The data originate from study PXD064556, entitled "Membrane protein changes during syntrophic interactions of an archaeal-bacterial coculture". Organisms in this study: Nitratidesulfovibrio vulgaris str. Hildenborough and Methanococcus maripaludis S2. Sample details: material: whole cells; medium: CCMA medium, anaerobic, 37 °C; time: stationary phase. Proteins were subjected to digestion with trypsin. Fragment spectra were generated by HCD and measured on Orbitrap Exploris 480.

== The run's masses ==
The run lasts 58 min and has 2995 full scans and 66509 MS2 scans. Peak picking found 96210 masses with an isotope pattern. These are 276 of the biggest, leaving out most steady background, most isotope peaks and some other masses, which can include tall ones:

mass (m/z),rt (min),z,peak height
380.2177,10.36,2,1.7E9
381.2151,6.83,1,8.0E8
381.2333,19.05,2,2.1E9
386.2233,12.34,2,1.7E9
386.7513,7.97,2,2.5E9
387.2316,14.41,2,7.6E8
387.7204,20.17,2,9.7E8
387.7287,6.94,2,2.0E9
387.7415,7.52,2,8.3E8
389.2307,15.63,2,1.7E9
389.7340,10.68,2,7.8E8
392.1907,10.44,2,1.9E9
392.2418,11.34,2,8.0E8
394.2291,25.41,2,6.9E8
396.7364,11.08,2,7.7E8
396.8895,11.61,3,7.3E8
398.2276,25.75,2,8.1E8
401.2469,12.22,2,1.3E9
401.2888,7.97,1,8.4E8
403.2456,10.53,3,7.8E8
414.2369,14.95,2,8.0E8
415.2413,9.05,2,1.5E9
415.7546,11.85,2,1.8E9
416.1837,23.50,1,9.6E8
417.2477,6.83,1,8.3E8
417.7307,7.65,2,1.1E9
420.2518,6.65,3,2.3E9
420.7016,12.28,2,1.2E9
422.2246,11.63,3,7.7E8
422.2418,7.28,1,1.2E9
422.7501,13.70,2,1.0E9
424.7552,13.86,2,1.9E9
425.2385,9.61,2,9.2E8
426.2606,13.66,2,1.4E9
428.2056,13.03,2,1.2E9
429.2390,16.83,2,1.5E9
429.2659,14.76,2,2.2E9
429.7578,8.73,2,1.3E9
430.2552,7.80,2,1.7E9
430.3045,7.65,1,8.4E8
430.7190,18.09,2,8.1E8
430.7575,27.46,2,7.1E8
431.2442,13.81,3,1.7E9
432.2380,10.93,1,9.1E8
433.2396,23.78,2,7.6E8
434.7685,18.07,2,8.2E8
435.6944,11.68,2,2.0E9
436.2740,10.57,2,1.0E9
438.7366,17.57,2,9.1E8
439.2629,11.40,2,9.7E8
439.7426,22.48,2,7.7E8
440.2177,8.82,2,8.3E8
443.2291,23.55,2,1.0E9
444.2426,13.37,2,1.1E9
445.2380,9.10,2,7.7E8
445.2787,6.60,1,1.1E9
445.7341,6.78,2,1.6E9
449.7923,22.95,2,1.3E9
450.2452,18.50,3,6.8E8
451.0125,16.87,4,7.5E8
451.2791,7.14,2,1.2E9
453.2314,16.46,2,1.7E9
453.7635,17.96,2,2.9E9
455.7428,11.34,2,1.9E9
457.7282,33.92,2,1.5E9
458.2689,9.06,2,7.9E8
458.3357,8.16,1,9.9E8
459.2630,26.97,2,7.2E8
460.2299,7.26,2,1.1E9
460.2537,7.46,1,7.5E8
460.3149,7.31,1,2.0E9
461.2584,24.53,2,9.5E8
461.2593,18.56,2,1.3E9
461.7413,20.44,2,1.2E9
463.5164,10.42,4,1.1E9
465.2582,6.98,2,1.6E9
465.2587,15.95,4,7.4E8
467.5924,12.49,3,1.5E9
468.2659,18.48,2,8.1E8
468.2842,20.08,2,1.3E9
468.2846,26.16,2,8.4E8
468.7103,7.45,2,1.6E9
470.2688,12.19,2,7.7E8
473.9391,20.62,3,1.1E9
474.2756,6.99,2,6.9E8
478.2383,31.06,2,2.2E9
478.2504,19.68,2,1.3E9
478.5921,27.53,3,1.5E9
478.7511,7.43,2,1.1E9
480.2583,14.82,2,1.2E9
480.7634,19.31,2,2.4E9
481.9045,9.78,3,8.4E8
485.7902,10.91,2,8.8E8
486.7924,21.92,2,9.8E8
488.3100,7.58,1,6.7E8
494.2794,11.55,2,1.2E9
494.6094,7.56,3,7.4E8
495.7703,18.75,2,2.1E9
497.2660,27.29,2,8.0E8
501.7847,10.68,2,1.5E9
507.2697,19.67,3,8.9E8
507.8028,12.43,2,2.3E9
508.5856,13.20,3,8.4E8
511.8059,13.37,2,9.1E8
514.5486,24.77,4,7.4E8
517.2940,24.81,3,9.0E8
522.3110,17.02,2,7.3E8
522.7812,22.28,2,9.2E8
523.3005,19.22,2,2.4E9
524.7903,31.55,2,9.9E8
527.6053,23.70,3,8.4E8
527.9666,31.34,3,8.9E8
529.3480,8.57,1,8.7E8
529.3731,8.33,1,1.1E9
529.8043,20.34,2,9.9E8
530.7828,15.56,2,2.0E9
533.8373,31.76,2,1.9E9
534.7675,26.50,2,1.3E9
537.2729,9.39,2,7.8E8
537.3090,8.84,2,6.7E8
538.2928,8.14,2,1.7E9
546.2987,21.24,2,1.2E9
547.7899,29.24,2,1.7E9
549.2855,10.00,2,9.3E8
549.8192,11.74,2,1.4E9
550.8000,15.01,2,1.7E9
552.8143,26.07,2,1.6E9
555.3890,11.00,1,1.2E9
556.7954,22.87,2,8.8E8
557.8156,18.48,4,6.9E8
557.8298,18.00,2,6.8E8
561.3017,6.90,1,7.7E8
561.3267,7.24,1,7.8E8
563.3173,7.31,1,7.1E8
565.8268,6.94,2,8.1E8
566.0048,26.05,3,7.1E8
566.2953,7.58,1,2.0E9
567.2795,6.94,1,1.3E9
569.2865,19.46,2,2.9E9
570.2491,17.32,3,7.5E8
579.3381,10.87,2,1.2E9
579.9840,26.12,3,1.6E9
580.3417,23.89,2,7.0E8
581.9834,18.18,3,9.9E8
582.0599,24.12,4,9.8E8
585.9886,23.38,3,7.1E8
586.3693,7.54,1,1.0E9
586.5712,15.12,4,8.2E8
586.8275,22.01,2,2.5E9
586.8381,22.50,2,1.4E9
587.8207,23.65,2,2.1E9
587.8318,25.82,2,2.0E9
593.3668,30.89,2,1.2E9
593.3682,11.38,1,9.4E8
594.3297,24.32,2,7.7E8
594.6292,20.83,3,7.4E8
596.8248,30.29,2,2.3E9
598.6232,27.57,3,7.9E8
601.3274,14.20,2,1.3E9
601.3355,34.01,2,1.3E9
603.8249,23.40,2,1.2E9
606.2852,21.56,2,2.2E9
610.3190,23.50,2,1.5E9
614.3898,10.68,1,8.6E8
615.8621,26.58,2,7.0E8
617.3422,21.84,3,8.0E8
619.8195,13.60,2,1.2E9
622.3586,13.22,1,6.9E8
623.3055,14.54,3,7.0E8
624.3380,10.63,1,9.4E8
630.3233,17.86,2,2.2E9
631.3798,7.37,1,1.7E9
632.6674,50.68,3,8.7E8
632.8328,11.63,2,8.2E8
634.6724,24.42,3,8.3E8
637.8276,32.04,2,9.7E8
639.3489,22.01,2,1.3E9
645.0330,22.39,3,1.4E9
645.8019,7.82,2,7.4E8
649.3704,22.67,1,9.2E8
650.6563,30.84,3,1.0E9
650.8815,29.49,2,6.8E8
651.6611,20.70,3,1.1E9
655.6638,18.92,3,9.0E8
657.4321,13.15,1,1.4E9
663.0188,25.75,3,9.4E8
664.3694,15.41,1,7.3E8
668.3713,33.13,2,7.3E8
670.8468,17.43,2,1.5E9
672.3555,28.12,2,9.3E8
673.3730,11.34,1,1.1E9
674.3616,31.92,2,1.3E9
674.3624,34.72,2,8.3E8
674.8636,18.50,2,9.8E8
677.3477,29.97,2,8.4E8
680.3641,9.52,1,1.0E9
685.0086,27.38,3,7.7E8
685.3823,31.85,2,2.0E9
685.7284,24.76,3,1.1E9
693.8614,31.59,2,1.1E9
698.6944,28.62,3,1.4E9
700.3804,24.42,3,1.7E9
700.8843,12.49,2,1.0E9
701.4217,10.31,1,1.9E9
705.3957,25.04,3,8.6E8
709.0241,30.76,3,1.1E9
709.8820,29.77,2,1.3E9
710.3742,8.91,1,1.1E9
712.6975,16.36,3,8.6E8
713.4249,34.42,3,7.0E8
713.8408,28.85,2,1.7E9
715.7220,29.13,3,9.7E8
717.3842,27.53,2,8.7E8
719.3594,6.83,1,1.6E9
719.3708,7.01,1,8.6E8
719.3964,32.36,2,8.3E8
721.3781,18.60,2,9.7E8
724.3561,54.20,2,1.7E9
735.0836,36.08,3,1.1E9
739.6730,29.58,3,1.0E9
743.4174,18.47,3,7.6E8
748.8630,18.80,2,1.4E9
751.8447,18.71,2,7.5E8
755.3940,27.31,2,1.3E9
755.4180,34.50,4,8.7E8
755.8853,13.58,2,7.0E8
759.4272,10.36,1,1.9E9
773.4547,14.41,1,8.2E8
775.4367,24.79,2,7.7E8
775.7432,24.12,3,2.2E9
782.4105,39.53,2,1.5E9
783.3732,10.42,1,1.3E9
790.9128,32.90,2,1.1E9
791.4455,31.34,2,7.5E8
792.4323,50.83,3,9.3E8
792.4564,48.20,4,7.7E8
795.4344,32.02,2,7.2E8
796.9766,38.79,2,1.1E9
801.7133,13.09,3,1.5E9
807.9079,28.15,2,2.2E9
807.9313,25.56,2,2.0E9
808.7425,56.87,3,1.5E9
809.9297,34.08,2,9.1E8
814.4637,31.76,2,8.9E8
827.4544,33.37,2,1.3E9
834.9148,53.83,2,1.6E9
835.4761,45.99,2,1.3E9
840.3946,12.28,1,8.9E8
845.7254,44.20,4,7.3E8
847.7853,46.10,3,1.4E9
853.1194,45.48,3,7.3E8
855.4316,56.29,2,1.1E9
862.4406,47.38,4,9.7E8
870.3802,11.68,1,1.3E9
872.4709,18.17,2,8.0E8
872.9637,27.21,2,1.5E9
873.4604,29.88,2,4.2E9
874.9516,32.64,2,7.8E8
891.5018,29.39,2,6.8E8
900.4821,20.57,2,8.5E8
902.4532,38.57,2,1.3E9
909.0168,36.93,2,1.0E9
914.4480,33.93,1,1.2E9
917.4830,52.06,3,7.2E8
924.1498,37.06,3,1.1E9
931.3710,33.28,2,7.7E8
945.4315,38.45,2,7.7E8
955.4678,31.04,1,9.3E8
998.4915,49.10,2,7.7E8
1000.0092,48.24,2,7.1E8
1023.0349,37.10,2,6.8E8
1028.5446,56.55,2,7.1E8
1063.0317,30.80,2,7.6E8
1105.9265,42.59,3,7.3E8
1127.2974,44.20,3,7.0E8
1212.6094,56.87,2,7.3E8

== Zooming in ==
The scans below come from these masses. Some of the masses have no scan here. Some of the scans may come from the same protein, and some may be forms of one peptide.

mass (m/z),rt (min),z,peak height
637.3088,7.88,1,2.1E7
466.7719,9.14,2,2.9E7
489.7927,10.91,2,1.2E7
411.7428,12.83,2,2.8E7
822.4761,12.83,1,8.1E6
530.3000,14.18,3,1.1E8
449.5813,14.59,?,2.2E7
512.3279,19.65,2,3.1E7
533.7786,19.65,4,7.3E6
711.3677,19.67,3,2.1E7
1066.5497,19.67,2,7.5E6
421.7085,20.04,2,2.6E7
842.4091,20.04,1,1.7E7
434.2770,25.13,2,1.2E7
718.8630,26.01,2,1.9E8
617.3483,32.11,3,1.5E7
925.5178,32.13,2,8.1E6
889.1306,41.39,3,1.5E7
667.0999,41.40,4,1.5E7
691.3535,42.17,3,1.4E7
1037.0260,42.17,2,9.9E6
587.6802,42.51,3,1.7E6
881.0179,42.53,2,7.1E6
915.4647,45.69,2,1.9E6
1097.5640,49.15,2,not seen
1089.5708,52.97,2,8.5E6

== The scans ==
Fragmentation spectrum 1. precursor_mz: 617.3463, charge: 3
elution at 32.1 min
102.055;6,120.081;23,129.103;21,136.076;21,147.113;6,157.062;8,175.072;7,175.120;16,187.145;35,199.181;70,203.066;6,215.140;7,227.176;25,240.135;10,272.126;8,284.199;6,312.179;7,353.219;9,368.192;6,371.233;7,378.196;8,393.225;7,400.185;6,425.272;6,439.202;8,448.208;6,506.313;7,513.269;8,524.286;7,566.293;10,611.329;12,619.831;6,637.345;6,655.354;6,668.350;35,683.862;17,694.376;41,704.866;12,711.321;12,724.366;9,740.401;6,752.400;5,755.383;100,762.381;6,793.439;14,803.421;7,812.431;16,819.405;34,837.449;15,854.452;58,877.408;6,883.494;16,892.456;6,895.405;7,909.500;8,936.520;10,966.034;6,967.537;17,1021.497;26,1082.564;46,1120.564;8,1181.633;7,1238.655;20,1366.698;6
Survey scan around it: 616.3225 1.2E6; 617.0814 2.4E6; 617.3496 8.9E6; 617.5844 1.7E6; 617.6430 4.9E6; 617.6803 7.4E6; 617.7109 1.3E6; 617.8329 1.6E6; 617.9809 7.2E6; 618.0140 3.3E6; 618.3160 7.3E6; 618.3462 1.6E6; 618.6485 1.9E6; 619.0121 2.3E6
Peak identities: [(755.383, "y7"), (199.181, "a2"), (854.452, "y8"), (1082.564, "y10"), (668.350, "y6"), (227.176, "b2"), (1238.655, "y12"), (967.537, "y9"), (683.862, "y14^2"), (883.494, "b10"), (175.120, "y1"), (812.431, "y17^2"), (611.329, "y5"), (353.219, "b4-18"), (272.126, "GVD internal"), (378.196, "y7^2"), (371.233, "b4"), (1181.633, "y11"), (803.421, "y17-18^2"), (312.179, "y2"), (740.401, "y15^2"), (619.831, "y12^2"), (284.199, "b3"), (102.055, "imm(E)"), (655.354, "y13^2")]
Candidates, best first:
1. LLGSLGAGVDIVSGGELHR (almost certain)

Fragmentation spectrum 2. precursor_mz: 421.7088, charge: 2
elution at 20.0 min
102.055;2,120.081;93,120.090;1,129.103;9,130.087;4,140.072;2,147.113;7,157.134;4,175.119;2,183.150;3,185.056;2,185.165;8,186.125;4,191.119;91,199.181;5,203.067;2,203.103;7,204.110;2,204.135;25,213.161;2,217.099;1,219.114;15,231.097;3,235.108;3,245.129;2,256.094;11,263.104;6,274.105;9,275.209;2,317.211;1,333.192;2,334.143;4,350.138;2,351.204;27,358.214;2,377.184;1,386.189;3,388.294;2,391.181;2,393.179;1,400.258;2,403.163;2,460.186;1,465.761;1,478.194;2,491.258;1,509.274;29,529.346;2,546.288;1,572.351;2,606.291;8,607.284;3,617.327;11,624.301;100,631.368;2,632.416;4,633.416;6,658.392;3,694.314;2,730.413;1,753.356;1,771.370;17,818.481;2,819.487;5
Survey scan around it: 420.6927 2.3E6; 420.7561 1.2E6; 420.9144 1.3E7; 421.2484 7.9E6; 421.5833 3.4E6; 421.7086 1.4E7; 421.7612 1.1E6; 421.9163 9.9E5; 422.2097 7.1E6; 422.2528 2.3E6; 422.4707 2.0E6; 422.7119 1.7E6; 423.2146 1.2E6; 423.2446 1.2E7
Peak identities: [(624.301, "y6"), (120.081, "imm(F)"), (191.119, "a2"), (509.274, "y5"), (351.204, "y3"), (204.135, "y2"), (771.370, "y7"), (219.114, "b2"), (256.094, "DSA-18 internal"), (129.103, "y1-18"), (274.105, "DSA internal"), (606.291, "y6-18"), (147.113, "y1"), (263.104, "FD internal"), (186.125, "y2-18"), (130.087, "y1-17"), (334.143, "b3"), (386.189, "y7^2"), (235.108, "FD-28 internal"), (403.163, "b4-18"), (203.067, "DS internal"), (333.192, "y3-18"), (350.138, "FDS internal"), (185.056, "DS-18 internal"), (753.356, "y7-18"), (377.184, "y7-18^2")]
Candidates, best first:
1. AFDSAFGK (almost certain)

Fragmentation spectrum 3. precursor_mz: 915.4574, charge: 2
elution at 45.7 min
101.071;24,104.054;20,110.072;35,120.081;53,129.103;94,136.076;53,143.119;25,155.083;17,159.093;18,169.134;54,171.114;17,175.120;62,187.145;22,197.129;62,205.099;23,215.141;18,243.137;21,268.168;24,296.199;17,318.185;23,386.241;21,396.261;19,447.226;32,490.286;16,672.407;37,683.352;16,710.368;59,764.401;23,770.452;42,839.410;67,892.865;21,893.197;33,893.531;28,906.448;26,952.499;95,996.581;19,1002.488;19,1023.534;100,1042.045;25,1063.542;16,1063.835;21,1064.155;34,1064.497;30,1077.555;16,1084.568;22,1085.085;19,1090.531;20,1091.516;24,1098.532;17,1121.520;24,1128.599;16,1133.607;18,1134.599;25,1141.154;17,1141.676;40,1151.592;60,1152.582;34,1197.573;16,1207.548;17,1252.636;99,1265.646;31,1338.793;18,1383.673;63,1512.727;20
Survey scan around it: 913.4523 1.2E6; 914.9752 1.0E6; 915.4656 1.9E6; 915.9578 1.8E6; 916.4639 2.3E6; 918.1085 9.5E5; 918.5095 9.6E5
Peak identities: [(1023.534, "y9"), (1252.636, "y11"), (952.499, "y8"), (839.410, "y7"), (1383.673, "y12"), (175.120, "y1"), (1151.592, "y10"), (710.368, "y6"), (136.076, "imm(Y)"), (120.081, "imm(F)"), (447.226, "b4"), (906.448, "prec-18^2"), (143.119, "GI-28 internal"), (101.071, "imm(Q)"), (205.099, "b2"), (318.185, "b3"), (243.137, "IE internal"), (104.054, "imm(M)"), (1512.727, "y13"), (215.141, "IE-28 internal"), (171.114, "GI internal"), (490.286, "y4")]
Candidates, best first:
1. FGIEMTQALEGYMLAR (almost certain)

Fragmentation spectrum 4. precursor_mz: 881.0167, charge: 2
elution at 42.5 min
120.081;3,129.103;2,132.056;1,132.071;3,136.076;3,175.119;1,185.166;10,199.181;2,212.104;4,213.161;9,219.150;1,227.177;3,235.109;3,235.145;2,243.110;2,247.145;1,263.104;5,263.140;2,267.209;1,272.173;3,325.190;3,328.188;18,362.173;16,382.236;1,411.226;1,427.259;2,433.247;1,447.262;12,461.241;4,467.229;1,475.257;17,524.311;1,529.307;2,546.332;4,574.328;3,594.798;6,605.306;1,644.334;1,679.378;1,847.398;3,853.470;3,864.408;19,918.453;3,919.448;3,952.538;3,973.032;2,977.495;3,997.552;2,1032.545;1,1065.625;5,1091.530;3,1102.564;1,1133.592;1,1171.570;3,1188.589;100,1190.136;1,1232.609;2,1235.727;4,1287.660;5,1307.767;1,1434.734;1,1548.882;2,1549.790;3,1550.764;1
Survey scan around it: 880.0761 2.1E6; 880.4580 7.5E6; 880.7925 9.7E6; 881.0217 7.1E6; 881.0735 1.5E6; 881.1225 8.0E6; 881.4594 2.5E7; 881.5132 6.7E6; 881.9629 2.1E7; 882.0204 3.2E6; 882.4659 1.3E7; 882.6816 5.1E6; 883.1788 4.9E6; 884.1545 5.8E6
Peak identities: [(185.166, "a2"), (213.161, "b2"), (1065.625, "y9"), (1235.727, "y11"), (136.076, "imm(Y)"), (853.470, "y7"), (952.538, "y8"), (129.103, "y1-18"), (1548.882, "y15"), (411.226, "y3"), (524.311, "y4"), (679.378, "b8-17")]
Candidates, best first:
1. VIAGNAGILVTEVLYTK (highly likely)
Apparently also in the isolation window: LVDFVPNLPMNEAFR, 2+, precursor 881.46. Ions: y1 175.119, b3 328.188, b4 475.257, b5 574.328, y7 864.408, y8 977.495, y9 1091.530, y10 1188.589, y11 1287.660, y12 1434.734

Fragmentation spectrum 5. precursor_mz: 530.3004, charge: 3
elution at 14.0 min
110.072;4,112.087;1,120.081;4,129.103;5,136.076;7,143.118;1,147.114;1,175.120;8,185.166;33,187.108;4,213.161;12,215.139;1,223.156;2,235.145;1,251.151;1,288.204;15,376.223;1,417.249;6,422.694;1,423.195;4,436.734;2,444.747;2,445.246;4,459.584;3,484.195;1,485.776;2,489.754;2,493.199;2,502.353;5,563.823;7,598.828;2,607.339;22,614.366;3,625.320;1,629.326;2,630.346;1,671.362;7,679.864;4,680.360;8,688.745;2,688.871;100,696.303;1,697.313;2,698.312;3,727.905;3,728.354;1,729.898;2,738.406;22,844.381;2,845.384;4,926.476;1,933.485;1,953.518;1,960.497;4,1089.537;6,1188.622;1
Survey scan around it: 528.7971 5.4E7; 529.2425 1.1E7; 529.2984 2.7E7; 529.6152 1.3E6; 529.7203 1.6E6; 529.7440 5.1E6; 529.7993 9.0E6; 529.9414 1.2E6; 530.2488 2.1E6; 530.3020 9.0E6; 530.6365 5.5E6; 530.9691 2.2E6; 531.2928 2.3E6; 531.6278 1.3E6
Peak identities: [(688.871, "y12^2"), (185.166, "a2"), (738.406, "y13^2"), (607.339, "y11^2"), (288.204, "y2"), (213.161, "b2"), (175.120, "y1"), (680.360, "y12-17^2"), (136.076, "imm(Y)"), (563.823, "y10^2"), (417.249, "y3"), (679.864, "y12-18^2"), (445.246, "b4-18"), (459.584, "y12^3"), (629.326, "y5"), (485.776, "y8^2"), (729.898, "y13-17^2"), (598.828, "y11-17^2"), (953.518, "y8-17"), (112.087, "imm(R-17)"), (376.223, "b3")]
Candidates, best first:
1. IVYSGVGKRPDEIR (almost certain)

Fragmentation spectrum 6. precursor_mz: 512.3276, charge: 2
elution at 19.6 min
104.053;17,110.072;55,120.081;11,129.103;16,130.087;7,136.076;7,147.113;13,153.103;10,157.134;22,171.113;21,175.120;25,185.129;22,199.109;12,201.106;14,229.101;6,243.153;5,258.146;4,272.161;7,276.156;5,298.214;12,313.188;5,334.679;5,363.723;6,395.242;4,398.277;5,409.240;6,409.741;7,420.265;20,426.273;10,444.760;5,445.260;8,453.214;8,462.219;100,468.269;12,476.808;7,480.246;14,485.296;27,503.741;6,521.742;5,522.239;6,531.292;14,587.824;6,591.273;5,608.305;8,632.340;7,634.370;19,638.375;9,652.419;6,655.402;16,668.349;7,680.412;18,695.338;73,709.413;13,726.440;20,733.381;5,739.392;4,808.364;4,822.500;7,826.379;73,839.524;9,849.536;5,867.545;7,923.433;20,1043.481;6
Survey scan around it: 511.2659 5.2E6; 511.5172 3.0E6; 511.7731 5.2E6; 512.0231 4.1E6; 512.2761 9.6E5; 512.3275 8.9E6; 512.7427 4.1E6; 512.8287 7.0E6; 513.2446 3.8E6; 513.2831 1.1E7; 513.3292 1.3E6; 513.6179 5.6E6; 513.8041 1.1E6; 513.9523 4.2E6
Peak identities: [(485.296, "y4"), (175.120, "y1"), (157.134, "a2"), (185.129, "b2"), (420.265, "y8^2"), (726.440, "y7"), (655.402, "y6"), (709.413, "y7-17"), (468.269, "y4-17"), (298.214, "b3"), (426.273, "b5"), (638.375, "y6-17"), (839.524, "y8"), (476.808, "y9^2"), (822.500, "y8-17"), (363.723, "y7^2"), (398.277, "a5"), (849.536, "b9")]
Candidates, best first:
1. ALLAGIPGRR (almost certain)

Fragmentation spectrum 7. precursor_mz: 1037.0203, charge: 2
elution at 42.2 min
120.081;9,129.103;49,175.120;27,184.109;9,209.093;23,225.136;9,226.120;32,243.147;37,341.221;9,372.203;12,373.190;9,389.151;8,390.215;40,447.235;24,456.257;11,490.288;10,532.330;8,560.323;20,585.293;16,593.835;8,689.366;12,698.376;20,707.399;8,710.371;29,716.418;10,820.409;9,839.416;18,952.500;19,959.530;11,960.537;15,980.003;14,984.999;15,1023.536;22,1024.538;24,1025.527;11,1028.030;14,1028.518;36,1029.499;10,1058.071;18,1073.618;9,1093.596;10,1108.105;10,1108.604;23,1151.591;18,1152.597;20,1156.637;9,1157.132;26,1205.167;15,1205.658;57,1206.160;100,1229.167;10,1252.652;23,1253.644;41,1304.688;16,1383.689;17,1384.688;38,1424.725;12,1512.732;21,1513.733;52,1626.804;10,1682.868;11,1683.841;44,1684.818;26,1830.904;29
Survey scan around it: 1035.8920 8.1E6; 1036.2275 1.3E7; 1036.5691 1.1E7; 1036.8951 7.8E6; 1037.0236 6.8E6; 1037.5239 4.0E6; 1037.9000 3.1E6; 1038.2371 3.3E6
Relative to scan 3, the neutral mass is about 243.13 Da heavier. The peaks in common include scan 3's y1, y4, y6, y7, y8 and y9. Shifted by that mass: scan 3's y12 to 1626.804 (y14 here).
Peak identities: [(1513.733, "y13"), (1683.841, "y15"), (1253.644, "y11"), (390.215, "b3"), (1384.688, "y12"), (243.147, "b2"), (1028.518, "prec-17^2"), (226.120, "b2-17"), (1830.904, "y16"), (710.371, "y6"), (175.120, "y1"), (1024.538, "y9 iso1"), (447.235, "b4"), (1023.536, "y9"), (560.323, "b5"), (1152.597, "y10"), (952.500, "y8"), (839.416, "y7"), (1028.030, "prec-18^2"), (980.003, "y17^2"), (689.366, "b6"), (372.203, "b3-18"), (490.288, "y4"), (1626.804, "y14"), (820.409, "b7"), (373.190, "b3-17"), (120.081, "imm(F)"), (225.136, "b2-18"), (532.330, "a5")]
Candidates, best first:
1. NKFGIEMTQ[+0.9840]ALEGYMLAR (highly likely)

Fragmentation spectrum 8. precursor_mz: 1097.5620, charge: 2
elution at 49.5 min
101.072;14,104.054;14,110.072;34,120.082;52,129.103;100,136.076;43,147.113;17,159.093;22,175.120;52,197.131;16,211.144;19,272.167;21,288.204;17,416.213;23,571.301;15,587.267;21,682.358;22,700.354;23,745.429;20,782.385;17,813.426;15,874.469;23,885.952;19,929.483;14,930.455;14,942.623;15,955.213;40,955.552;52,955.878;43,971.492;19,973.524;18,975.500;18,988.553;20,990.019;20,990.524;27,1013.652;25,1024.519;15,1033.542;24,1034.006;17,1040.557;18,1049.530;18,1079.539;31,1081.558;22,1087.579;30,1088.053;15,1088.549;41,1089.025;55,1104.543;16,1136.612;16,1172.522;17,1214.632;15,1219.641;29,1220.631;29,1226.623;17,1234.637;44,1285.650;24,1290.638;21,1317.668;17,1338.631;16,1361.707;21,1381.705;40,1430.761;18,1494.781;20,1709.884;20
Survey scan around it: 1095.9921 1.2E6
Peak identities: [(1089.025, "prec-17^2"), (175.120, "y1"), (120.082, "imm(F)"), (1234.637, "y10"), (1088.549, "prec-18^2"), (1381.705, "y11"), (1087.579, "y9"), (874.469, "y7"), (700.354, "b7"), (587.267, "b6"), (1494.781, "y12"), (745.429, "y6"), (973.524, "y8"), (288.204, "y2"), (813.426, "b8"), (101.072, "imm(Q)"), (104.054, "imm(M)")]
Candidates, best first:
1. SALEADILM[+15.9949]FNVESLQELR (almost certain)

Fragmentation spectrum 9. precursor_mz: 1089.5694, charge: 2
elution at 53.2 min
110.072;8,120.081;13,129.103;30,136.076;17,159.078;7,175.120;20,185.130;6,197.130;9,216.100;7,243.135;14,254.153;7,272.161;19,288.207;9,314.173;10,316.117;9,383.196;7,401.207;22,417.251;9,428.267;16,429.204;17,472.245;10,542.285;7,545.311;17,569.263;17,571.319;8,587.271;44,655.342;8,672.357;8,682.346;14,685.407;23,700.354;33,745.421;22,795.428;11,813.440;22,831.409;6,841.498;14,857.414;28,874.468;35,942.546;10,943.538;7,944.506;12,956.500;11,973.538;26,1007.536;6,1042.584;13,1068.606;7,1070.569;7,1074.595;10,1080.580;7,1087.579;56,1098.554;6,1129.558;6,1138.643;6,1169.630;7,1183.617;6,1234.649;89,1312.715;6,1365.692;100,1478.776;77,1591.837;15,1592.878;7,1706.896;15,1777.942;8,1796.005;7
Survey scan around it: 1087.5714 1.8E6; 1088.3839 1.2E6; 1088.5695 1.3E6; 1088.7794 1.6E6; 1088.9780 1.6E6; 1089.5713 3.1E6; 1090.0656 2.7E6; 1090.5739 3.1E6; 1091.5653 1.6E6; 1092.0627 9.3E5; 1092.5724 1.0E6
Against scan 8, the neutral mass is about 15.99 Da lighter. The peaks in common include that scan's b8, y1, y2, y6, y7, y8, y9 and y10. Shifted by that mass: that scan's y11 to 1365.692, y12 to 1478.776.
Peak identities: [(1365.692, "y11"), (1234.649, "y10"), (1478.776, "y12"), (1087.579, "y9"), (587.271, "b6"), (874.468, "y7"), (700.354, "b7"), (973.538, "y8"), (745.421, "y6"), (401.207, "b4"), (813.440, "b8"), (175.120, "y1"), (272.161, "b3"), (569.263, "b6-18"), (429.204, "LEAD internal"), (545.311, "y4"), (1706.896, "y14"), (682.346, "b7-18"), (243.135, "LE internal"), (120.081, "imm(F)"), (956.500, "y8-17"), (795.428, "b8-18"), (472.245, "b5"), (314.173, "ALE internal"), (316.117, "EAD internal"), (288.207, "y2"), (417.251, "y3"), (672.357, "a7"), (1777.942, "y15"), (159.078, "b2"), (383.196, "b4-18"), (254.153, "b3-18"), (185.130, "AL internal")]
Candidates, best first:
1. SALEADILMFNVESLQELR (almost certain)

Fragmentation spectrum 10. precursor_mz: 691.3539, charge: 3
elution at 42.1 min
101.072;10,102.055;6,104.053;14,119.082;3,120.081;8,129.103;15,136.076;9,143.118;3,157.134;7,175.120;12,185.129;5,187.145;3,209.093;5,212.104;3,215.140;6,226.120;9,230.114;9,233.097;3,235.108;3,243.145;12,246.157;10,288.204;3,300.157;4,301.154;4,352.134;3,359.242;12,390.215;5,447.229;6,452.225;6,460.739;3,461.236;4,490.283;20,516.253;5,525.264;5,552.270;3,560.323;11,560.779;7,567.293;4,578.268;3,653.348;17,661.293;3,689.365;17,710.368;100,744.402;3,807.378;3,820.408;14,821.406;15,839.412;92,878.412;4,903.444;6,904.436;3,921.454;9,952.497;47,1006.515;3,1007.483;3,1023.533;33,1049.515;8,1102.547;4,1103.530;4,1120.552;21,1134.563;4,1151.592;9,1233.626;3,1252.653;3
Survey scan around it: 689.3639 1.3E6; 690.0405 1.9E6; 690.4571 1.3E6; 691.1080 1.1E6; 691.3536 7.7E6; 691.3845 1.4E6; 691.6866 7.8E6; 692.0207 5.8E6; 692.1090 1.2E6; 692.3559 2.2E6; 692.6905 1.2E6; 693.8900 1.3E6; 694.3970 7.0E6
Relative to scan 7, the neutral mass is about 0.99 Da lighter. Shared peaks include that scan's b6, b7, y1, y4, y6, y7, y8 and y9. Moved by the same mass: scan 7's y10 to 1151.592.
Peak identities: [(710.368, "y6"), (839.412, "y7"), (952.497, "y8"), (1023.533, "y9"), (1120.552, "b10"), (490.283, "y4"), (689.365, "b6"), (653.348, "y5"), (821.406, "y7-18"), (820.408, "b7"), (104.053, "imm(M)"), (359.242, "y3"), (175.120, "y1"), (243.145, "b2"), (560.323, "b5"), (101.072, "imm(Q)"), (246.157, "y2"), (226.120, "b2-17"), (1151.592, "y10"), (136.076, "imm(Y)"), (230.114, "TQ internal"), (921.454, "b8"), (1049.515, "b9"), (120.081, "imm(F)"), (157.134, "AL-28 internal"), (560.779, "b10^2"), (102.055, "imm(E)"), (452.225, "b8-18^2"), (447.229, "FGIE internal"), (903.444, "b8-18"), (390.215, "b3"), (185.129, "AL internal"), (525.264, "b9^2"), (516.253, "b9-18^2"), (1134.563, "y10-17"), (301.154, "TQA internal"), (1103.530, "b10-17"), (300.157, "GIE internal"), (1102.547, "b10-18"), (567.293, "y10-18^2"), (212.104, "TQ-18 internal"), (233.097, "MT internal"), (904.436, "b8-17"), (1233.626, "b11"), (352.134, "GYM internal"), (1006.515, "y9-17"), (552.270, "b10-17^2")]
Candidates, best first:
1. NKFGIEMTQALEGYMLAR (almost certain)

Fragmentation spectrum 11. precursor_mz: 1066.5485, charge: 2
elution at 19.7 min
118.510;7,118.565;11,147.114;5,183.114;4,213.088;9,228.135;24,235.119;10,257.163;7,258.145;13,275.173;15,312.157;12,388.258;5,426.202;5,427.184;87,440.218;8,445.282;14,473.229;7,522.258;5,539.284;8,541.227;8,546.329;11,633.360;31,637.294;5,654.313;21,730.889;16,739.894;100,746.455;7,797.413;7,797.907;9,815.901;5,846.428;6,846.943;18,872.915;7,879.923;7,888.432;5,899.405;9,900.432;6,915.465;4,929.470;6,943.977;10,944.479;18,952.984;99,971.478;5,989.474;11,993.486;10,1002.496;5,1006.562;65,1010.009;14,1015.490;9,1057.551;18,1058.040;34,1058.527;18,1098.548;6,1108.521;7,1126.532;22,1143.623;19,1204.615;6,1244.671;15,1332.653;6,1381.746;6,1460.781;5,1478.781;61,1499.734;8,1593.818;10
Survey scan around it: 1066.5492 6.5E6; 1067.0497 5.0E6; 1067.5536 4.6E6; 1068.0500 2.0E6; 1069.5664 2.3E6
Peak identities: [(739.894, "y13^2"), (952.984, "y17^2"), (427.184, "PDVD internal"), (1006.562, "y9"), (1478.781, "y13"), (1058.040, "prec-17^2"), (633.360, "y6"), (228.135, "b2"), (1126.532, "b10"), (654.313, "b6"), (1143.623, "y10"), (1057.551, "prec-18^2"), (944.479, "y17-17^2"), (846.943, "y15^2"), (730.889, "y13-18^2"), (1244.671, "y11"), (275.173, "y2"), (1010.009, "y18^2"), (445.282, "y4"), (258.145, "y2-17"), (312.157, "PDV internal"), (546.329, "y5"), (989.474, "b9"), (235.119, "PH internal"), (993.486, "b18^2"), (943.977, "y17-18^2"), (1593.818, "y14"), (797.907, "y14^2 iso1"), (213.088, "PD internal"), (1499.734, "b13"), (539.284, "b5"), (440.218, "b4"), (257.163, "y2-18"), (746.455, "y7"), (473.229, "PHTH internal"), (872.915, "b16^2"), (797.413, "y14^2"), (1108.521, "b10-18"), (929.470, "b17^2"), (1381.746, "y12"), (522.258, "b5-17"), (637.294, "b6-17"), (888.432, "b8"), (388.258, "y3"), (1460.781, "y13-18"), (426.202, "NPDV internal"), (147.114, "y1")]
Candidates, best first:
1. INPDVDPHTHPYISTGLQK (almost certain)

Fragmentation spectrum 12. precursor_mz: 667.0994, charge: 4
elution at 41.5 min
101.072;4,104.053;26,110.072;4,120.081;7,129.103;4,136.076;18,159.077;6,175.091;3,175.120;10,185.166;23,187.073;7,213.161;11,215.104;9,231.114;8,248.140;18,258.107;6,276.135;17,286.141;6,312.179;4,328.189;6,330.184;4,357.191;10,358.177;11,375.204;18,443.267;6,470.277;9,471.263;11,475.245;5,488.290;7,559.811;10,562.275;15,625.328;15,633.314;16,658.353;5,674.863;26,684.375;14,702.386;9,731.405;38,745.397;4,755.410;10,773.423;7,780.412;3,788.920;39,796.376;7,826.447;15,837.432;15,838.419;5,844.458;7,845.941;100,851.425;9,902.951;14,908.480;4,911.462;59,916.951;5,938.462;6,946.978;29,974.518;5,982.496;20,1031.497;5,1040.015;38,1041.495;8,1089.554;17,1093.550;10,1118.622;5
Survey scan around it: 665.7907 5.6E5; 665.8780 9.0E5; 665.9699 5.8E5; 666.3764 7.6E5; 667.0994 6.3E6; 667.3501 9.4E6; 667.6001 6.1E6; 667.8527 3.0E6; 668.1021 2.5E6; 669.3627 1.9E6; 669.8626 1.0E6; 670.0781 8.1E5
Peak identities: [(845.941, "y14^2"), (911.462, "y15^2"), (788.920, "y13^2"), (1040.015, "y18^2"), (731.405, "y12^2"), (946.978, "y16^2"), (674.863, "y11^2"), (104.053, "imm(M)"), (185.166, "VI-28 internal"), (982.496, "y17^2"), (375.204, "b3"), (136.076, "imm(Y)"), (248.140, "a2"), (1089.554, "b10"), (276.135, "b2"), (633.314, "y5"), (625.328, "y10^2"), (562.275, "y4"), (837.432, "y14-17^2"), (826.447, "b8-18"), (684.375, "b6-18"), (902.951, "y15-17^2"), (358.177, "b3-17"), (471.263, "b4-17"), (213.161, "VI internal"), (357.191, "b3-18"), (755.410, "b7-18"), (175.120, "y1"), (1093.550, "y9"), (702.386, "b6"), (470.277, "b4-18"), (215.104, "VD internal"), (844.458, "b8"), (120.081, "imm(F)"), (488.290, "b4"), (796.376, "y6"), (773.423, "b7"), (187.073, "DA internal"), (328.189, "IVD internal"), (286.141, "VDA internal"), (938.462, "y16-17^2"), (159.077, "AS internal"), (1031.497, "y18-17^2"), (475.245, "y3"), (312.179, "y2"), (110.072, "imm(H)"), (101.072, "a1"), (780.412, "y13-17^2")]
Candidates, best first:
1. QFVIVDAAMNDLVRPSLYASYHR (almost certain)

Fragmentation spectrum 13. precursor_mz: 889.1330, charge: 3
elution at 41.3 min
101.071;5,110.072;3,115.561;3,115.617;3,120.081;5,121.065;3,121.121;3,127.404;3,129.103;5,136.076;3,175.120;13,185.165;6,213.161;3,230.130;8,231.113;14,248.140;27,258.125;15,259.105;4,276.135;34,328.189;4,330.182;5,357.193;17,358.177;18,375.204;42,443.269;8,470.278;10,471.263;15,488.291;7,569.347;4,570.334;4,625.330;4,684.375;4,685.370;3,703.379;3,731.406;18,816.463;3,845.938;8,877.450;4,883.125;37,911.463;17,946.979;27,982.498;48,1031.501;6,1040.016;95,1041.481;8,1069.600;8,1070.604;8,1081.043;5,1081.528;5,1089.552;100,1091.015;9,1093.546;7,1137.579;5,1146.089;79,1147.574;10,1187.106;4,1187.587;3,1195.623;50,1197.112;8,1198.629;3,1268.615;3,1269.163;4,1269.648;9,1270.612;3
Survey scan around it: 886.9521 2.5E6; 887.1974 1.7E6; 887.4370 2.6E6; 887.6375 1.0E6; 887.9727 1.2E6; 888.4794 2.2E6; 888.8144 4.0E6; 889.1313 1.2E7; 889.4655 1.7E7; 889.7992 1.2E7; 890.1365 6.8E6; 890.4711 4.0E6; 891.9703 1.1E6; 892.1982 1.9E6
The same neutral mass as scan 12, in a different charge state and at about the same time. Recurring here: that scan's y9, y10^2, y12^2, y14^2, y15^2, y16^2, y17^2 and y18^2.
Peak identities: [(1089.552, "b10"), (1040.016, "y18^2"), (1146.089, "y20^2"), (1195.623, "y21^2"), (982.498, "y17^2"), (375.204, "b3"), (883.125, "prec-18^3"), (276.135, "b2"), (248.140, "a2"), (946.979, "y16^2"), (731.406, "y12^2"), (358.177, "b3-17"), (911.463, "y15^2"), (357.193, "b3-18"), (471.263, "b4-17"), (258.125, "b2-18"), (175.120, "y1"), (470.278, "b4-18"), (845.938, "y14^2"), (488.291, "b4"), (1093.546, "y9"), (1031.501, "y18-17^2"), (185.165, "VI-28 internal"), (120.081, "imm(F)"), (1137.579, "y20-17^2"), (101.071, "a1"), (1081.043, "y19-17^2"), (684.375, "b6-18"), (328.189, "IVD internal"), (1269.163, "y22^2"), (1187.106, "y21-17^2"), (569.347, "b5-18"), (625.330, "y10^2"), (570.334, "b5-17"), (110.072, "imm(H)"), (213.161, "VI internal"), (136.076, "imm(Y)")]
Candidates, best first:
1. QFVIVDAAMNDLVRPSLYASYHR (almost certain)

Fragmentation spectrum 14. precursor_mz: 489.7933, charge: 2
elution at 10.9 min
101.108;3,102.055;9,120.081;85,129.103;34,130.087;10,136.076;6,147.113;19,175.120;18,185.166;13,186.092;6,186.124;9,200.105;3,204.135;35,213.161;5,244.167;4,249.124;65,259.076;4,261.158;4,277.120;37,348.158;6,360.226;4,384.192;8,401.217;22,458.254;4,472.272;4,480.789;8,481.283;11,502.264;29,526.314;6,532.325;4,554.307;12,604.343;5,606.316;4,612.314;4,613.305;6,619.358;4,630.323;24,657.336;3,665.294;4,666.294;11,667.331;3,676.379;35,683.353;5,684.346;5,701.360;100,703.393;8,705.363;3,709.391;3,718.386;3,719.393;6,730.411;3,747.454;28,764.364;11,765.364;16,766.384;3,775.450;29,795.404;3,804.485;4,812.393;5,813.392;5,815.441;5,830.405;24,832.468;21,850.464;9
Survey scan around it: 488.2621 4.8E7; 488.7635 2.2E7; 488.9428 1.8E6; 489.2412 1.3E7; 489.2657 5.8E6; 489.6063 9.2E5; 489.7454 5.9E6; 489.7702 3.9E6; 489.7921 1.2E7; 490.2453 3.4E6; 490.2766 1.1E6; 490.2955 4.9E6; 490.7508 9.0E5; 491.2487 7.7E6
Peak identities: [(676.379, "b6"), (204.135, "y2"), (129.103, "y1-18"), (775.450, "b7"), (747.454, "a7"), (832.468, "b8"), (147.113, "y1"), (481.283, "prec-17^2"), (130.087, "y1-17"), (186.124, "y2-18"), (480.789, "prec-18^2"), (136.076, "imm(Y)"), (815.441, "b8-17"), (619.358, "b5"), (360.226, "y4"), (532.325, "b4"), (101.108, "imm(K)"), (709.391, "y7")]
Candidates, best first:
1. RIVYSGVGK (almost certain)
Apparently also in the isolation window: FEAQTPER, 2+, precursor 489.24. Ions: y1 175.120, b2 277.120, b3 348.158, y3 401.217, y4 502.264, y5 630.323, y6 701.360, y7 830.405

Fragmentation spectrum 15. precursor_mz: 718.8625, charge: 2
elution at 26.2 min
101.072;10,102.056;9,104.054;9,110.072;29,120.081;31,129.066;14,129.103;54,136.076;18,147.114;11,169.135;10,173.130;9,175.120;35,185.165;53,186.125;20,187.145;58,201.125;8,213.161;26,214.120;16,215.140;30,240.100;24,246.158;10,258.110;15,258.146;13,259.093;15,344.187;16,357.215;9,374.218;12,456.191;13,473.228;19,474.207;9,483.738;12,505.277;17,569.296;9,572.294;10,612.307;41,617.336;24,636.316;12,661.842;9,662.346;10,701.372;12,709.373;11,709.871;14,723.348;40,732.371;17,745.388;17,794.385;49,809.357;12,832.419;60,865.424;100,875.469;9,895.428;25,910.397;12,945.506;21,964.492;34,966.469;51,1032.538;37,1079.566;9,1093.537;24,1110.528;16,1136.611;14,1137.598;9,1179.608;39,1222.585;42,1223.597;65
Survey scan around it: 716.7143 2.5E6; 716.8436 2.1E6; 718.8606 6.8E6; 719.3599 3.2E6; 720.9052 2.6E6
Peak identities: [(865.424, "y9"), (187.145, "a2"), (794.385, "y8"), (1222.585, "y12"), (723.348, "y7"), (175.120, "y1"), (964.492, "y10"), (215.140, "b2"), (1093.537, "y11"), (473.228, "b4"), (505.277, "y5"), (344.187, "b3"), (636.316, "y6"), (572.294, "b5"), (246.158, "y2"), (102.056, "imm(E)"), (104.054, "imm(M)")]
Candidates, best first:
1. TIEEVAASMGTTAR (almost certain)

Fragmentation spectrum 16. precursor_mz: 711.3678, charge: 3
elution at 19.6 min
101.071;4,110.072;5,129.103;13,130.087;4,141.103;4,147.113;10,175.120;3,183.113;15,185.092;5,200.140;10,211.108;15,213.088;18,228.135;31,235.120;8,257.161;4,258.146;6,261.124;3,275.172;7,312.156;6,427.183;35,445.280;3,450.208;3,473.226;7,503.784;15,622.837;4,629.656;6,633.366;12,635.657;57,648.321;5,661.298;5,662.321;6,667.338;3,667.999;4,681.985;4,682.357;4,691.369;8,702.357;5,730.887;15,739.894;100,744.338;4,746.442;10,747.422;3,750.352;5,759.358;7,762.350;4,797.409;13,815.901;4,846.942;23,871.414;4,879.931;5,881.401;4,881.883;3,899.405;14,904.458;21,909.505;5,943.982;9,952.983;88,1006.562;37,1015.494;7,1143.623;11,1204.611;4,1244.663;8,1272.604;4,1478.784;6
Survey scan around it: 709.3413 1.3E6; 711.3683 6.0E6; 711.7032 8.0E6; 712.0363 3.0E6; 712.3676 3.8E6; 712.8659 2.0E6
The same neutral mass as scan 11, at another charge and at about the same time. Shared peaks include that scan's y9, y10, y11, y13, y13^2, y14^2, y15^2 and y17^2.
Peak identities: [(739.894, "y13^2"), (952.983, "y17^2"), (635.657, "y17^3"), (1006.562, "y9"), (427.183, "PDVD internal"), (228.135, "b2"), (846.942, "y15^2"), (904.458, "y16^2"), (213.088, "PD internal"), (211.108, "b2-17"), (503.784, "y9^2"), (730.887, "y13-18^2"), (129.103, "y1-18"), (797.409, "y14^2"), (633.366, "y6"), (1143.623, "y10"), (200.140, "a2"), (147.113, "y1"), (746.442, "y7"), (943.982, "y17-18^2"), (1244.663, "y11"), (235.120, "PH internal"), (691.369, "y12^2"), (473.226, "PHTH internal"), (275.172, "y2"), (1478.784, "y13"), (312.156, "PDV internal"), (258.146, "y2-17"), (909.505, "y8"), (110.072, "imm(H)"), (185.092, "PD-28 internal"), (661.298, "PDVDPH internal"), (682.357, "y12-18^2"), (130.087, "y1-17"), (101.071, "imm(Q)"), (257.161, "y2-18"), (622.837, "y11^2"), (261.124, "PY internal"), (445.280, "y4")]
Candidates, best first:
1. INPDVDPHTHPYISTGLQK (almost certain)

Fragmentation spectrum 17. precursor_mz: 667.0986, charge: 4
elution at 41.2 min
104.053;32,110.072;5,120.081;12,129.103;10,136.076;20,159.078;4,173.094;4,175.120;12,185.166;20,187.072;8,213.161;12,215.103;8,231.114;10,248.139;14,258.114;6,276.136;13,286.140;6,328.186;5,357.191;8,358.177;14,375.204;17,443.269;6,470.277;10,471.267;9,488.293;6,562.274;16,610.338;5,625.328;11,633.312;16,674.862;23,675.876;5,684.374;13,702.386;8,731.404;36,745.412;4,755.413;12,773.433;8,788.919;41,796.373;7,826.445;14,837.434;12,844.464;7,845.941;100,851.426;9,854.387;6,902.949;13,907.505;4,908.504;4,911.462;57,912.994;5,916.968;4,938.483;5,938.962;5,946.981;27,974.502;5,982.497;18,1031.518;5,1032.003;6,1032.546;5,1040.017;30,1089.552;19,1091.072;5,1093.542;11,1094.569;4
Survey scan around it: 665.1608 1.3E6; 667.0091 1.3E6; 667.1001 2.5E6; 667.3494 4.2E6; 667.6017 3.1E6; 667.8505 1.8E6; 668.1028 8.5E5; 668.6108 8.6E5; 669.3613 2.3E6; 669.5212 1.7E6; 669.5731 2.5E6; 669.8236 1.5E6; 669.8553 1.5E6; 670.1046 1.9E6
Same precursor as scan 12 and at about the same time. Shared peaks include that scan's y11^2, y12^2, y13^2, y14^2, y15^2, y16^2, y17^2 and y18^2.
Peak identities: [(845.941, "y14^2"), (911.462, "y15^2"), (788.919, "y13^2"), (731.404, "y12^2"), (104.053, "imm(M)"), (1040.017, "y18^2"), (946.981, "y16^2"), (674.862, "y11^2"), (136.076, "imm(Y)"), (185.166, "VI-28 internal"), (1089.552, "b10"), (982.497, "y17^2"), (375.204, "b3"), (562.274, "y4"), (633.312, "y5"), (826.445, "b8-18"), (358.177, "b3-17"), (248.139, "a2"), (684.374, "b6-18"), (902.949, "y15-17^2"), (276.136, "b2"), (755.413, "b7-18"), (120.081, "imm(F)"), (837.434, "y14-17^2"), (213.161, "VI internal"), (175.120, "y1"), (625.328, "y10^2"), (1093.542, "y9"), (470.277, "b4-18"), (471.267, "b4-17"), (357.191, "b3-18"), (702.386, "b6"), (187.072, "DA internal"), (215.103, "VD internal"), (796.373, "y6"), (844.464, "b8"), (286.140, "VDA internal"), (488.293, "b4"), (328.186, "IVD internal"), (110.072, "imm(H)"), (159.078, "AS internal")]
Candidates, best first:
1. QFVIVDAAMNDLVRPSLYASYHR (almost certain)

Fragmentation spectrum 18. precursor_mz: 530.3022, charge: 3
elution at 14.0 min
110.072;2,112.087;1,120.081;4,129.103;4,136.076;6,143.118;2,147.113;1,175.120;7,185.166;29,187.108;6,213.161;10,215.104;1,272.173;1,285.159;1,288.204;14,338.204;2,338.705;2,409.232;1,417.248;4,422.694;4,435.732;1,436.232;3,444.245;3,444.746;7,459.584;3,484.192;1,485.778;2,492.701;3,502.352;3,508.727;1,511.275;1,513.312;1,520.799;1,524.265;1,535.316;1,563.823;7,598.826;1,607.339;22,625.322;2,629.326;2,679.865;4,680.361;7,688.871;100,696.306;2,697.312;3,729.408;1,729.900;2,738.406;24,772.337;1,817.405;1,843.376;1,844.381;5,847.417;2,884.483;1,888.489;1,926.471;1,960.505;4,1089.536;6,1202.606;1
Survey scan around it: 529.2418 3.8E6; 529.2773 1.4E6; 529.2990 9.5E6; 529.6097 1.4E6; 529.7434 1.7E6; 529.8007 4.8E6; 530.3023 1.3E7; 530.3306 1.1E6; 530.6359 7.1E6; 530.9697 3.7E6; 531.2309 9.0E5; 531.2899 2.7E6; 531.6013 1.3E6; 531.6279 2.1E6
Same precursor as scan 5 and at about the same time. Recurring here: that scan's y3, y5, y8^2, y10^2, y11^2, y12^2, y12^3 and y13^2.
Peak identities: [(688.871, "y12^2"), (185.166, "a2"), (738.406, "y13^2"), (607.339, "y11^2"), (288.204, "y2"), (213.161, "b2"), (680.361, "y12-17^2"), (175.120, "y1"), (563.823, "y10^2"), (136.076, "imm(Y)"), (417.248, "y3"), (679.865, "y12-18^2"), (459.584, "y12^3"), (629.326, "y5"), (485.778, "y8^2"), (520.799, "b10-17^2"), (598.826, "y11-17^2"), (535.316, "y9^2"), (112.087, "imm(R-17)")]
Candidates, best first:
1. IVYSGVGKRPDEIR (almost certain)

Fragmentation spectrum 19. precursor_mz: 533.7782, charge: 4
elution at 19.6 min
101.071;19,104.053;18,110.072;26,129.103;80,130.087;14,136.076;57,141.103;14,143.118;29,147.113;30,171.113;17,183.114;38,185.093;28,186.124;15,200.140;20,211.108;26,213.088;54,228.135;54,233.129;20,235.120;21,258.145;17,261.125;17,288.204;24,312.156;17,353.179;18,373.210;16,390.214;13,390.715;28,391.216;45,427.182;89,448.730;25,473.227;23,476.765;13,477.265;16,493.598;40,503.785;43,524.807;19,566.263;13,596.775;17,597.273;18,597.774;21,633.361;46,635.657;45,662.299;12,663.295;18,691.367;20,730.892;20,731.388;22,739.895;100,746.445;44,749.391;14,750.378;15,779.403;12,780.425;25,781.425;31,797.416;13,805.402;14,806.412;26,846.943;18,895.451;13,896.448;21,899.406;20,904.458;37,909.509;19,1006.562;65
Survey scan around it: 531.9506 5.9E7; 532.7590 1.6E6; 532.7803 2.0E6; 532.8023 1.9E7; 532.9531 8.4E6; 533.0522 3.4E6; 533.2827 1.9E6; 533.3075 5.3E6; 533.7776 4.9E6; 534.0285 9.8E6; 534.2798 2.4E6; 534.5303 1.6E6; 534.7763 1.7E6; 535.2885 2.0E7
Same neutral mass as scan 11, at another charge and at about the same time. Shared peaks include that scan's b2, y1, y6, y7, y9, y13^2, y14^2 and y15^2.
Peak identities: [(739.895, "y13^2"), (427.182, "PDVD internal"), (129.103, "y1-18"), (1006.562, "y9"), (136.076, "imm(Y)"), (213.088, "PD internal"), (228.135, "b2"), (633.361, "y6"), (635.657, "y17^3"), (746.445, "y7"), (503.785, "y9^2"), (493.598, "y13^3"), (904.458, "y16^2"), (147.113, "y1"), (143.118, "GL-28 internal"), (185.093, "PD-28 internal"), (110.072, "imm(H)"), (211.108, "b2-17"), (473.227, "PHTH internal"), (731.388, "y13-17^2"), (235.120, "PH internal"), (691.367, "y12^2"), (730.892, "y13-18^2"), (200.140, "a2"), (233.129, "PY-28 internal"), (101.071, "imm(Q)"), (909.509, "y8"), (846.943, "y15^2"), (258.145, "y2-17"), (171.113, "GL internal"), (261.125, "PY internal"), (312.156, "PDV internal"), (750.378, "b13^2"), (130.087, "y1-17"), (895.451, "y16-18^2"), (797.416, "y14^2")]
Candidates, best first:
1. INPDVDPHTHPYISTGLQK (almost certain)

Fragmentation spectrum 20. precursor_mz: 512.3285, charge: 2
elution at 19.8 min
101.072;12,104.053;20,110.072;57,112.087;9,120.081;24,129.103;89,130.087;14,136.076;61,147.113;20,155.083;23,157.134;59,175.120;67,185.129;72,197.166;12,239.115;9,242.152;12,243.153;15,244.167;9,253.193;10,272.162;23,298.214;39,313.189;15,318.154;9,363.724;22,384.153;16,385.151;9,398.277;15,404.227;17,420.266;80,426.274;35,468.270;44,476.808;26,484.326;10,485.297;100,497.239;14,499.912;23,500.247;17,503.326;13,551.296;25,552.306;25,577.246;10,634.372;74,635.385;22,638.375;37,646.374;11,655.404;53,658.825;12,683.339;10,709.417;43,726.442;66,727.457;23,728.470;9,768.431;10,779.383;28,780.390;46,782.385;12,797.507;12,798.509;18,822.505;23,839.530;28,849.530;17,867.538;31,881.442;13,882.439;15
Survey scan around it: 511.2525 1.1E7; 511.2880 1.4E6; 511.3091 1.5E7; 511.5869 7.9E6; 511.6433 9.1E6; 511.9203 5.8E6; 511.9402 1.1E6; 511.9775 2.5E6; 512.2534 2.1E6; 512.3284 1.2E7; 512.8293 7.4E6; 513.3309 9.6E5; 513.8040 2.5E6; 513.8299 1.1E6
The same precursor as scan 6 and at about the same time. Shared peaks include that scan's y1, y4, y6, y7, y7^2, y8, y8^2 and y9^2.
Peak identities: [(485.297, "y4"), (420.266, "y8^2"), (185.129, "b2"), (175.120, "y1"), (726.442, "y7"), (157.134, "a2"), (655.404, "y6"), (468.270, "y4-17"), (709.417, "y7-17"), (298.214, "b3"), (638.375, "y6-17"), (426.274, "b5"), (839.530, "y8"), (476.808, "y9^2"), (822.505, "y8-17"), (155.083, "PG internal"), (363.724, "y7^2"), (849.530, "b9"), (398.277, "a5"), (503.326, "prec-18^2"), (242.152, "LAG internal"), (112.087, "imm(R-17)")]
Candidates, best first:
1. ALLAGIPGRR (almost certain)

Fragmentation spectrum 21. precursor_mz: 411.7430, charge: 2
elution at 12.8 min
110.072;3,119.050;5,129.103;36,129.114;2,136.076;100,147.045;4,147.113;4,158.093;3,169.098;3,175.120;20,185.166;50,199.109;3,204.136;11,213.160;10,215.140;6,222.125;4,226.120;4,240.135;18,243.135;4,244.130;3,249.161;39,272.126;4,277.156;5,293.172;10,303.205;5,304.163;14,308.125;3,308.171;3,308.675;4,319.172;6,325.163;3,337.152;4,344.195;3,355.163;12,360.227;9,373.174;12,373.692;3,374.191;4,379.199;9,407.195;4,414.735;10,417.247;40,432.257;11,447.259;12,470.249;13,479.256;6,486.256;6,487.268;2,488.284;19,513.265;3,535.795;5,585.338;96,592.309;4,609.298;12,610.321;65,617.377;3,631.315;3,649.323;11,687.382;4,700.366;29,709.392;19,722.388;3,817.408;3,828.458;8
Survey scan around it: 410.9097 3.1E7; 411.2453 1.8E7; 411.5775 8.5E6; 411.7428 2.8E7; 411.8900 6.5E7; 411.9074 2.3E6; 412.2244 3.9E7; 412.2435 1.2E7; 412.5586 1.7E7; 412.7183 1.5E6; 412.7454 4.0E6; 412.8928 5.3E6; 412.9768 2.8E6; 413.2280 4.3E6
Relative to scan 14, this peptide measures about 156.10 Da lighter. The peaks in common include scan 14's y1, y2, y4 and y7.
Peak identities: [(136.076, "imm(Y)"), (610.321, "y6"), (185.166, "a2"), (129.103, "y1-18"), (709.392, "y7"), (447.259, "y5"), (204.136, "y2"), (213.160, "b2"), (360.227, "y4"), (303.205, "y3"), (592.309, "y6-18"), (147.113, "y1"), (407.195, "VYSG internal"), (226.120, "SGV-18 internal"), (308.125, "YSG internal"), (244.130, "SGV internal")]
Candidates, best first:
1. IVYSGVGK (almost certain)
Apparently also in the isolation window: YIEKDPALER, 3+, precursor 411.89. Ions: y1 175.120, b2 277.156, y2 304.163, y3 417.247, y4 488.284, y5 585.338, b5 649.323, y6 700.366, b7 817.408, y7 828.458

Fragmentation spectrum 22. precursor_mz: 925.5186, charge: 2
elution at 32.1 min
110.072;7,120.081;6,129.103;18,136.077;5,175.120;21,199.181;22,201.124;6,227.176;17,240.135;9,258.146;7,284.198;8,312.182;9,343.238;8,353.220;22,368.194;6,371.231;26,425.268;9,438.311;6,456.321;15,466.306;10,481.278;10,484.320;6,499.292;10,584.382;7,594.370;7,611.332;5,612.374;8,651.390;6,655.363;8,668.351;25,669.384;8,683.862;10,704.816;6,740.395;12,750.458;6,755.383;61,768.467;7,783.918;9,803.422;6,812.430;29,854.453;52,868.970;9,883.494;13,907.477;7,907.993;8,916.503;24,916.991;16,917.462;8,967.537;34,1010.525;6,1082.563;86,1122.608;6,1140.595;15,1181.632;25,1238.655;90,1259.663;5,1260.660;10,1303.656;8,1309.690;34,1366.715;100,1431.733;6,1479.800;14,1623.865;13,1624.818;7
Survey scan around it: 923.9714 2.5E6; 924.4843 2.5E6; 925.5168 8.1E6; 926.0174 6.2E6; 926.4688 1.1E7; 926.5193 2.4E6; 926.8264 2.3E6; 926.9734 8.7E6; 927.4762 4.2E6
The same neutral mass as scan 1, in a different charge state and at about the same time. The peaks in common include scan 1's y7, y8, y9, y10, y11, y12, y14^2 and y17^2.
Peak identities: [(1366.715, "y14"), (1238.655, "y12"), (1082.563, "y10"), (755.383, "y7"), (854.453, "y8"), (967.537, "y9"), (1309.690, "y13"), (812.430, "y17^2"), (371.231, "b4"), (1181.632, "y11"), (668.351, "y6"), (916.503, "prec-18^2"), (353.220, "b4-18"), (199.181, "a2"), (175.120, "y1"), (227.176, "b2"), (456.321, "a5"), (1479.800, "y15"), (1623.865, "y17"), (883.494, "b10"), (683.862, "y14^2"), (466.306, "b5-18"), (425.268, "y3"), (240.135, "LGS-18 internal"), (868.970, "y18^2"), (783.918, "y16^2"), (312.182, "y2"), (284.198, "b3"), (343.238, "a4"), (612.374, "b7"), (258.146, "LGS internal"), (594.370, "b7-18"), (584.382, "a7"), (768.467, "b9"), (110.072, "imm(H)"), (651.390, "b8-18"), (484.320, "b5"), (803.422, "y17-18^2"), (201.124, "SL internal"), (750.458, "b9-18"), (611.332, "y5")]
Candidates, best first:
1. LLGSLGAGVDIVSGGELHR (almost certain)

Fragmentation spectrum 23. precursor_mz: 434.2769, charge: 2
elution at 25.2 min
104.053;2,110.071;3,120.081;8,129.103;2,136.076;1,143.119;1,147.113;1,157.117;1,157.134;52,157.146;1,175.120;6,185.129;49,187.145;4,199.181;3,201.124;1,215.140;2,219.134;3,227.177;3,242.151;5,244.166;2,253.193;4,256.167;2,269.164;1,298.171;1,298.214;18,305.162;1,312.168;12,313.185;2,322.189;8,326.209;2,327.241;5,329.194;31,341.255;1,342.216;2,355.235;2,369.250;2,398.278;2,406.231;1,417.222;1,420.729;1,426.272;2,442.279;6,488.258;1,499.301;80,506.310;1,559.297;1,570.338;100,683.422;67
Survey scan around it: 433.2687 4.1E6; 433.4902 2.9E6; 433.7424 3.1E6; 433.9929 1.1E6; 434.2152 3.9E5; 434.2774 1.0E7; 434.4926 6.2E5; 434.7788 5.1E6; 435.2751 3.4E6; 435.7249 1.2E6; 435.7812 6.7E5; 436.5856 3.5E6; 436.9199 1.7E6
Compared with scan 6, this peptide measures about 156.10 Da lighter. Shared peaks include scan 6's b2, b3, b5 and y1. Shifted by that mass, divided by the ion's charge: scan 6's y4 to 329.194 (y3 here), y6 to 499.301 (y5 here), y7 to 570.338 (y6 here), y8 to 683.422 (y7 here), y8^2 to 342.216 (y7^2 here).
Peak identities: [(570.338, "y6"), (499.301, "y5"), (683.422, "y7"), (157.134, "a2"), (185.129, "b2"), (329.194, "y3"), (298.214, "b3"), (312.168, "y3-17"), (175.120, "y1"), (442.279, "y4"), (242.151, "LAG internal"), (199.181, "LL-28 internal"), (227.177, "LL internal"), (426.272, "b5"), (369.250, "b4"), (398.278, "a5"), (355.235, "LLAG internal"), (342.216, "y7^2"), (341.255, "a4")]
Candidates, best first:
1. ALLAGIPGR (almost certain)

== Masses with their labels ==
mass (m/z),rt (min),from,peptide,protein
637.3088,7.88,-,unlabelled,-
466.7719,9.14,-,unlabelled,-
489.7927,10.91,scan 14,RIVYSGVGK,lysA-1
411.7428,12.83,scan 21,IVYSGVGK,lysA-1
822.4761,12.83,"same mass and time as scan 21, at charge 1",IVYSGVGK,lysA-1
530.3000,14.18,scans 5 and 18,IVYSGVGKRPDEIR,lysA-1
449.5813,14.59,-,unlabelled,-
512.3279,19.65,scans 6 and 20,ALLAGIPGRR,lysA-1
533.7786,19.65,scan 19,INPDVDPHTHPYISTGLQK,lysA-1
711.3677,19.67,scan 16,INPDVDPHTHPYISTGLQK,lysA-1
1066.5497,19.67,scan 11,INPDVDPHTHPYISTGLQK,lysA-1
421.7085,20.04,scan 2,AFDSAFGK,lysA-1
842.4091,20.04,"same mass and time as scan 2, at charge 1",AFDSAFGK,lysA-1
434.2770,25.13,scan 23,ALLAGIPGR,lysA-1
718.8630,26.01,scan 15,TIEEVAASMGTTAR,lysA-1
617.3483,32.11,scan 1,LLGSLGAGVDIVSGGELHR,lysA-1
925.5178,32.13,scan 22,LLGSLGAGVDIVSGGELHR,lysA-1
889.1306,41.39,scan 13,QFVIVDAAMNDLVRPSLYASYHR,lysA-1
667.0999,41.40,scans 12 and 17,QFVIVDAAMNDLVRPSLYASYHR,lysA-1
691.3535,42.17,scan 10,NKFGIEMTQALEGYMLAR,lysA-1
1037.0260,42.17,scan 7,NKFGIEMTQ[+0.9840]ALEGYMLAR,lysA-1
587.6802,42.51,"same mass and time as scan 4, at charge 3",VIAGNAGILVTEVLYTK,lysA-1
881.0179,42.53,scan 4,VIAGNAGILVTEVLYTK,lysA-1
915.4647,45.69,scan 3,FGIEMTQALEGYMLAR,lysA-1
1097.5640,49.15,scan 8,SALEADILM[+15.9949]FNVESLQELR,lysA-1
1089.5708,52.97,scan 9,SALEADILMFNVESLQELR,lysA-1

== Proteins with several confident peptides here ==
- Scans 1, 2, 3, 4, 5, 6, 7, 8, 9, 10, 11, 12, 13, 14, 15, 16, 17, 18, 19, 20, 21, 22 and 23: 14 peptides of Diaminopimelate decarboxylase (lysA-1, Q72BI9, Nitratidesulfovibrio vulgaris). These scans cover residues 43-50, 70-145, 150-186, 277-293 and 299-321 of its 412 residues.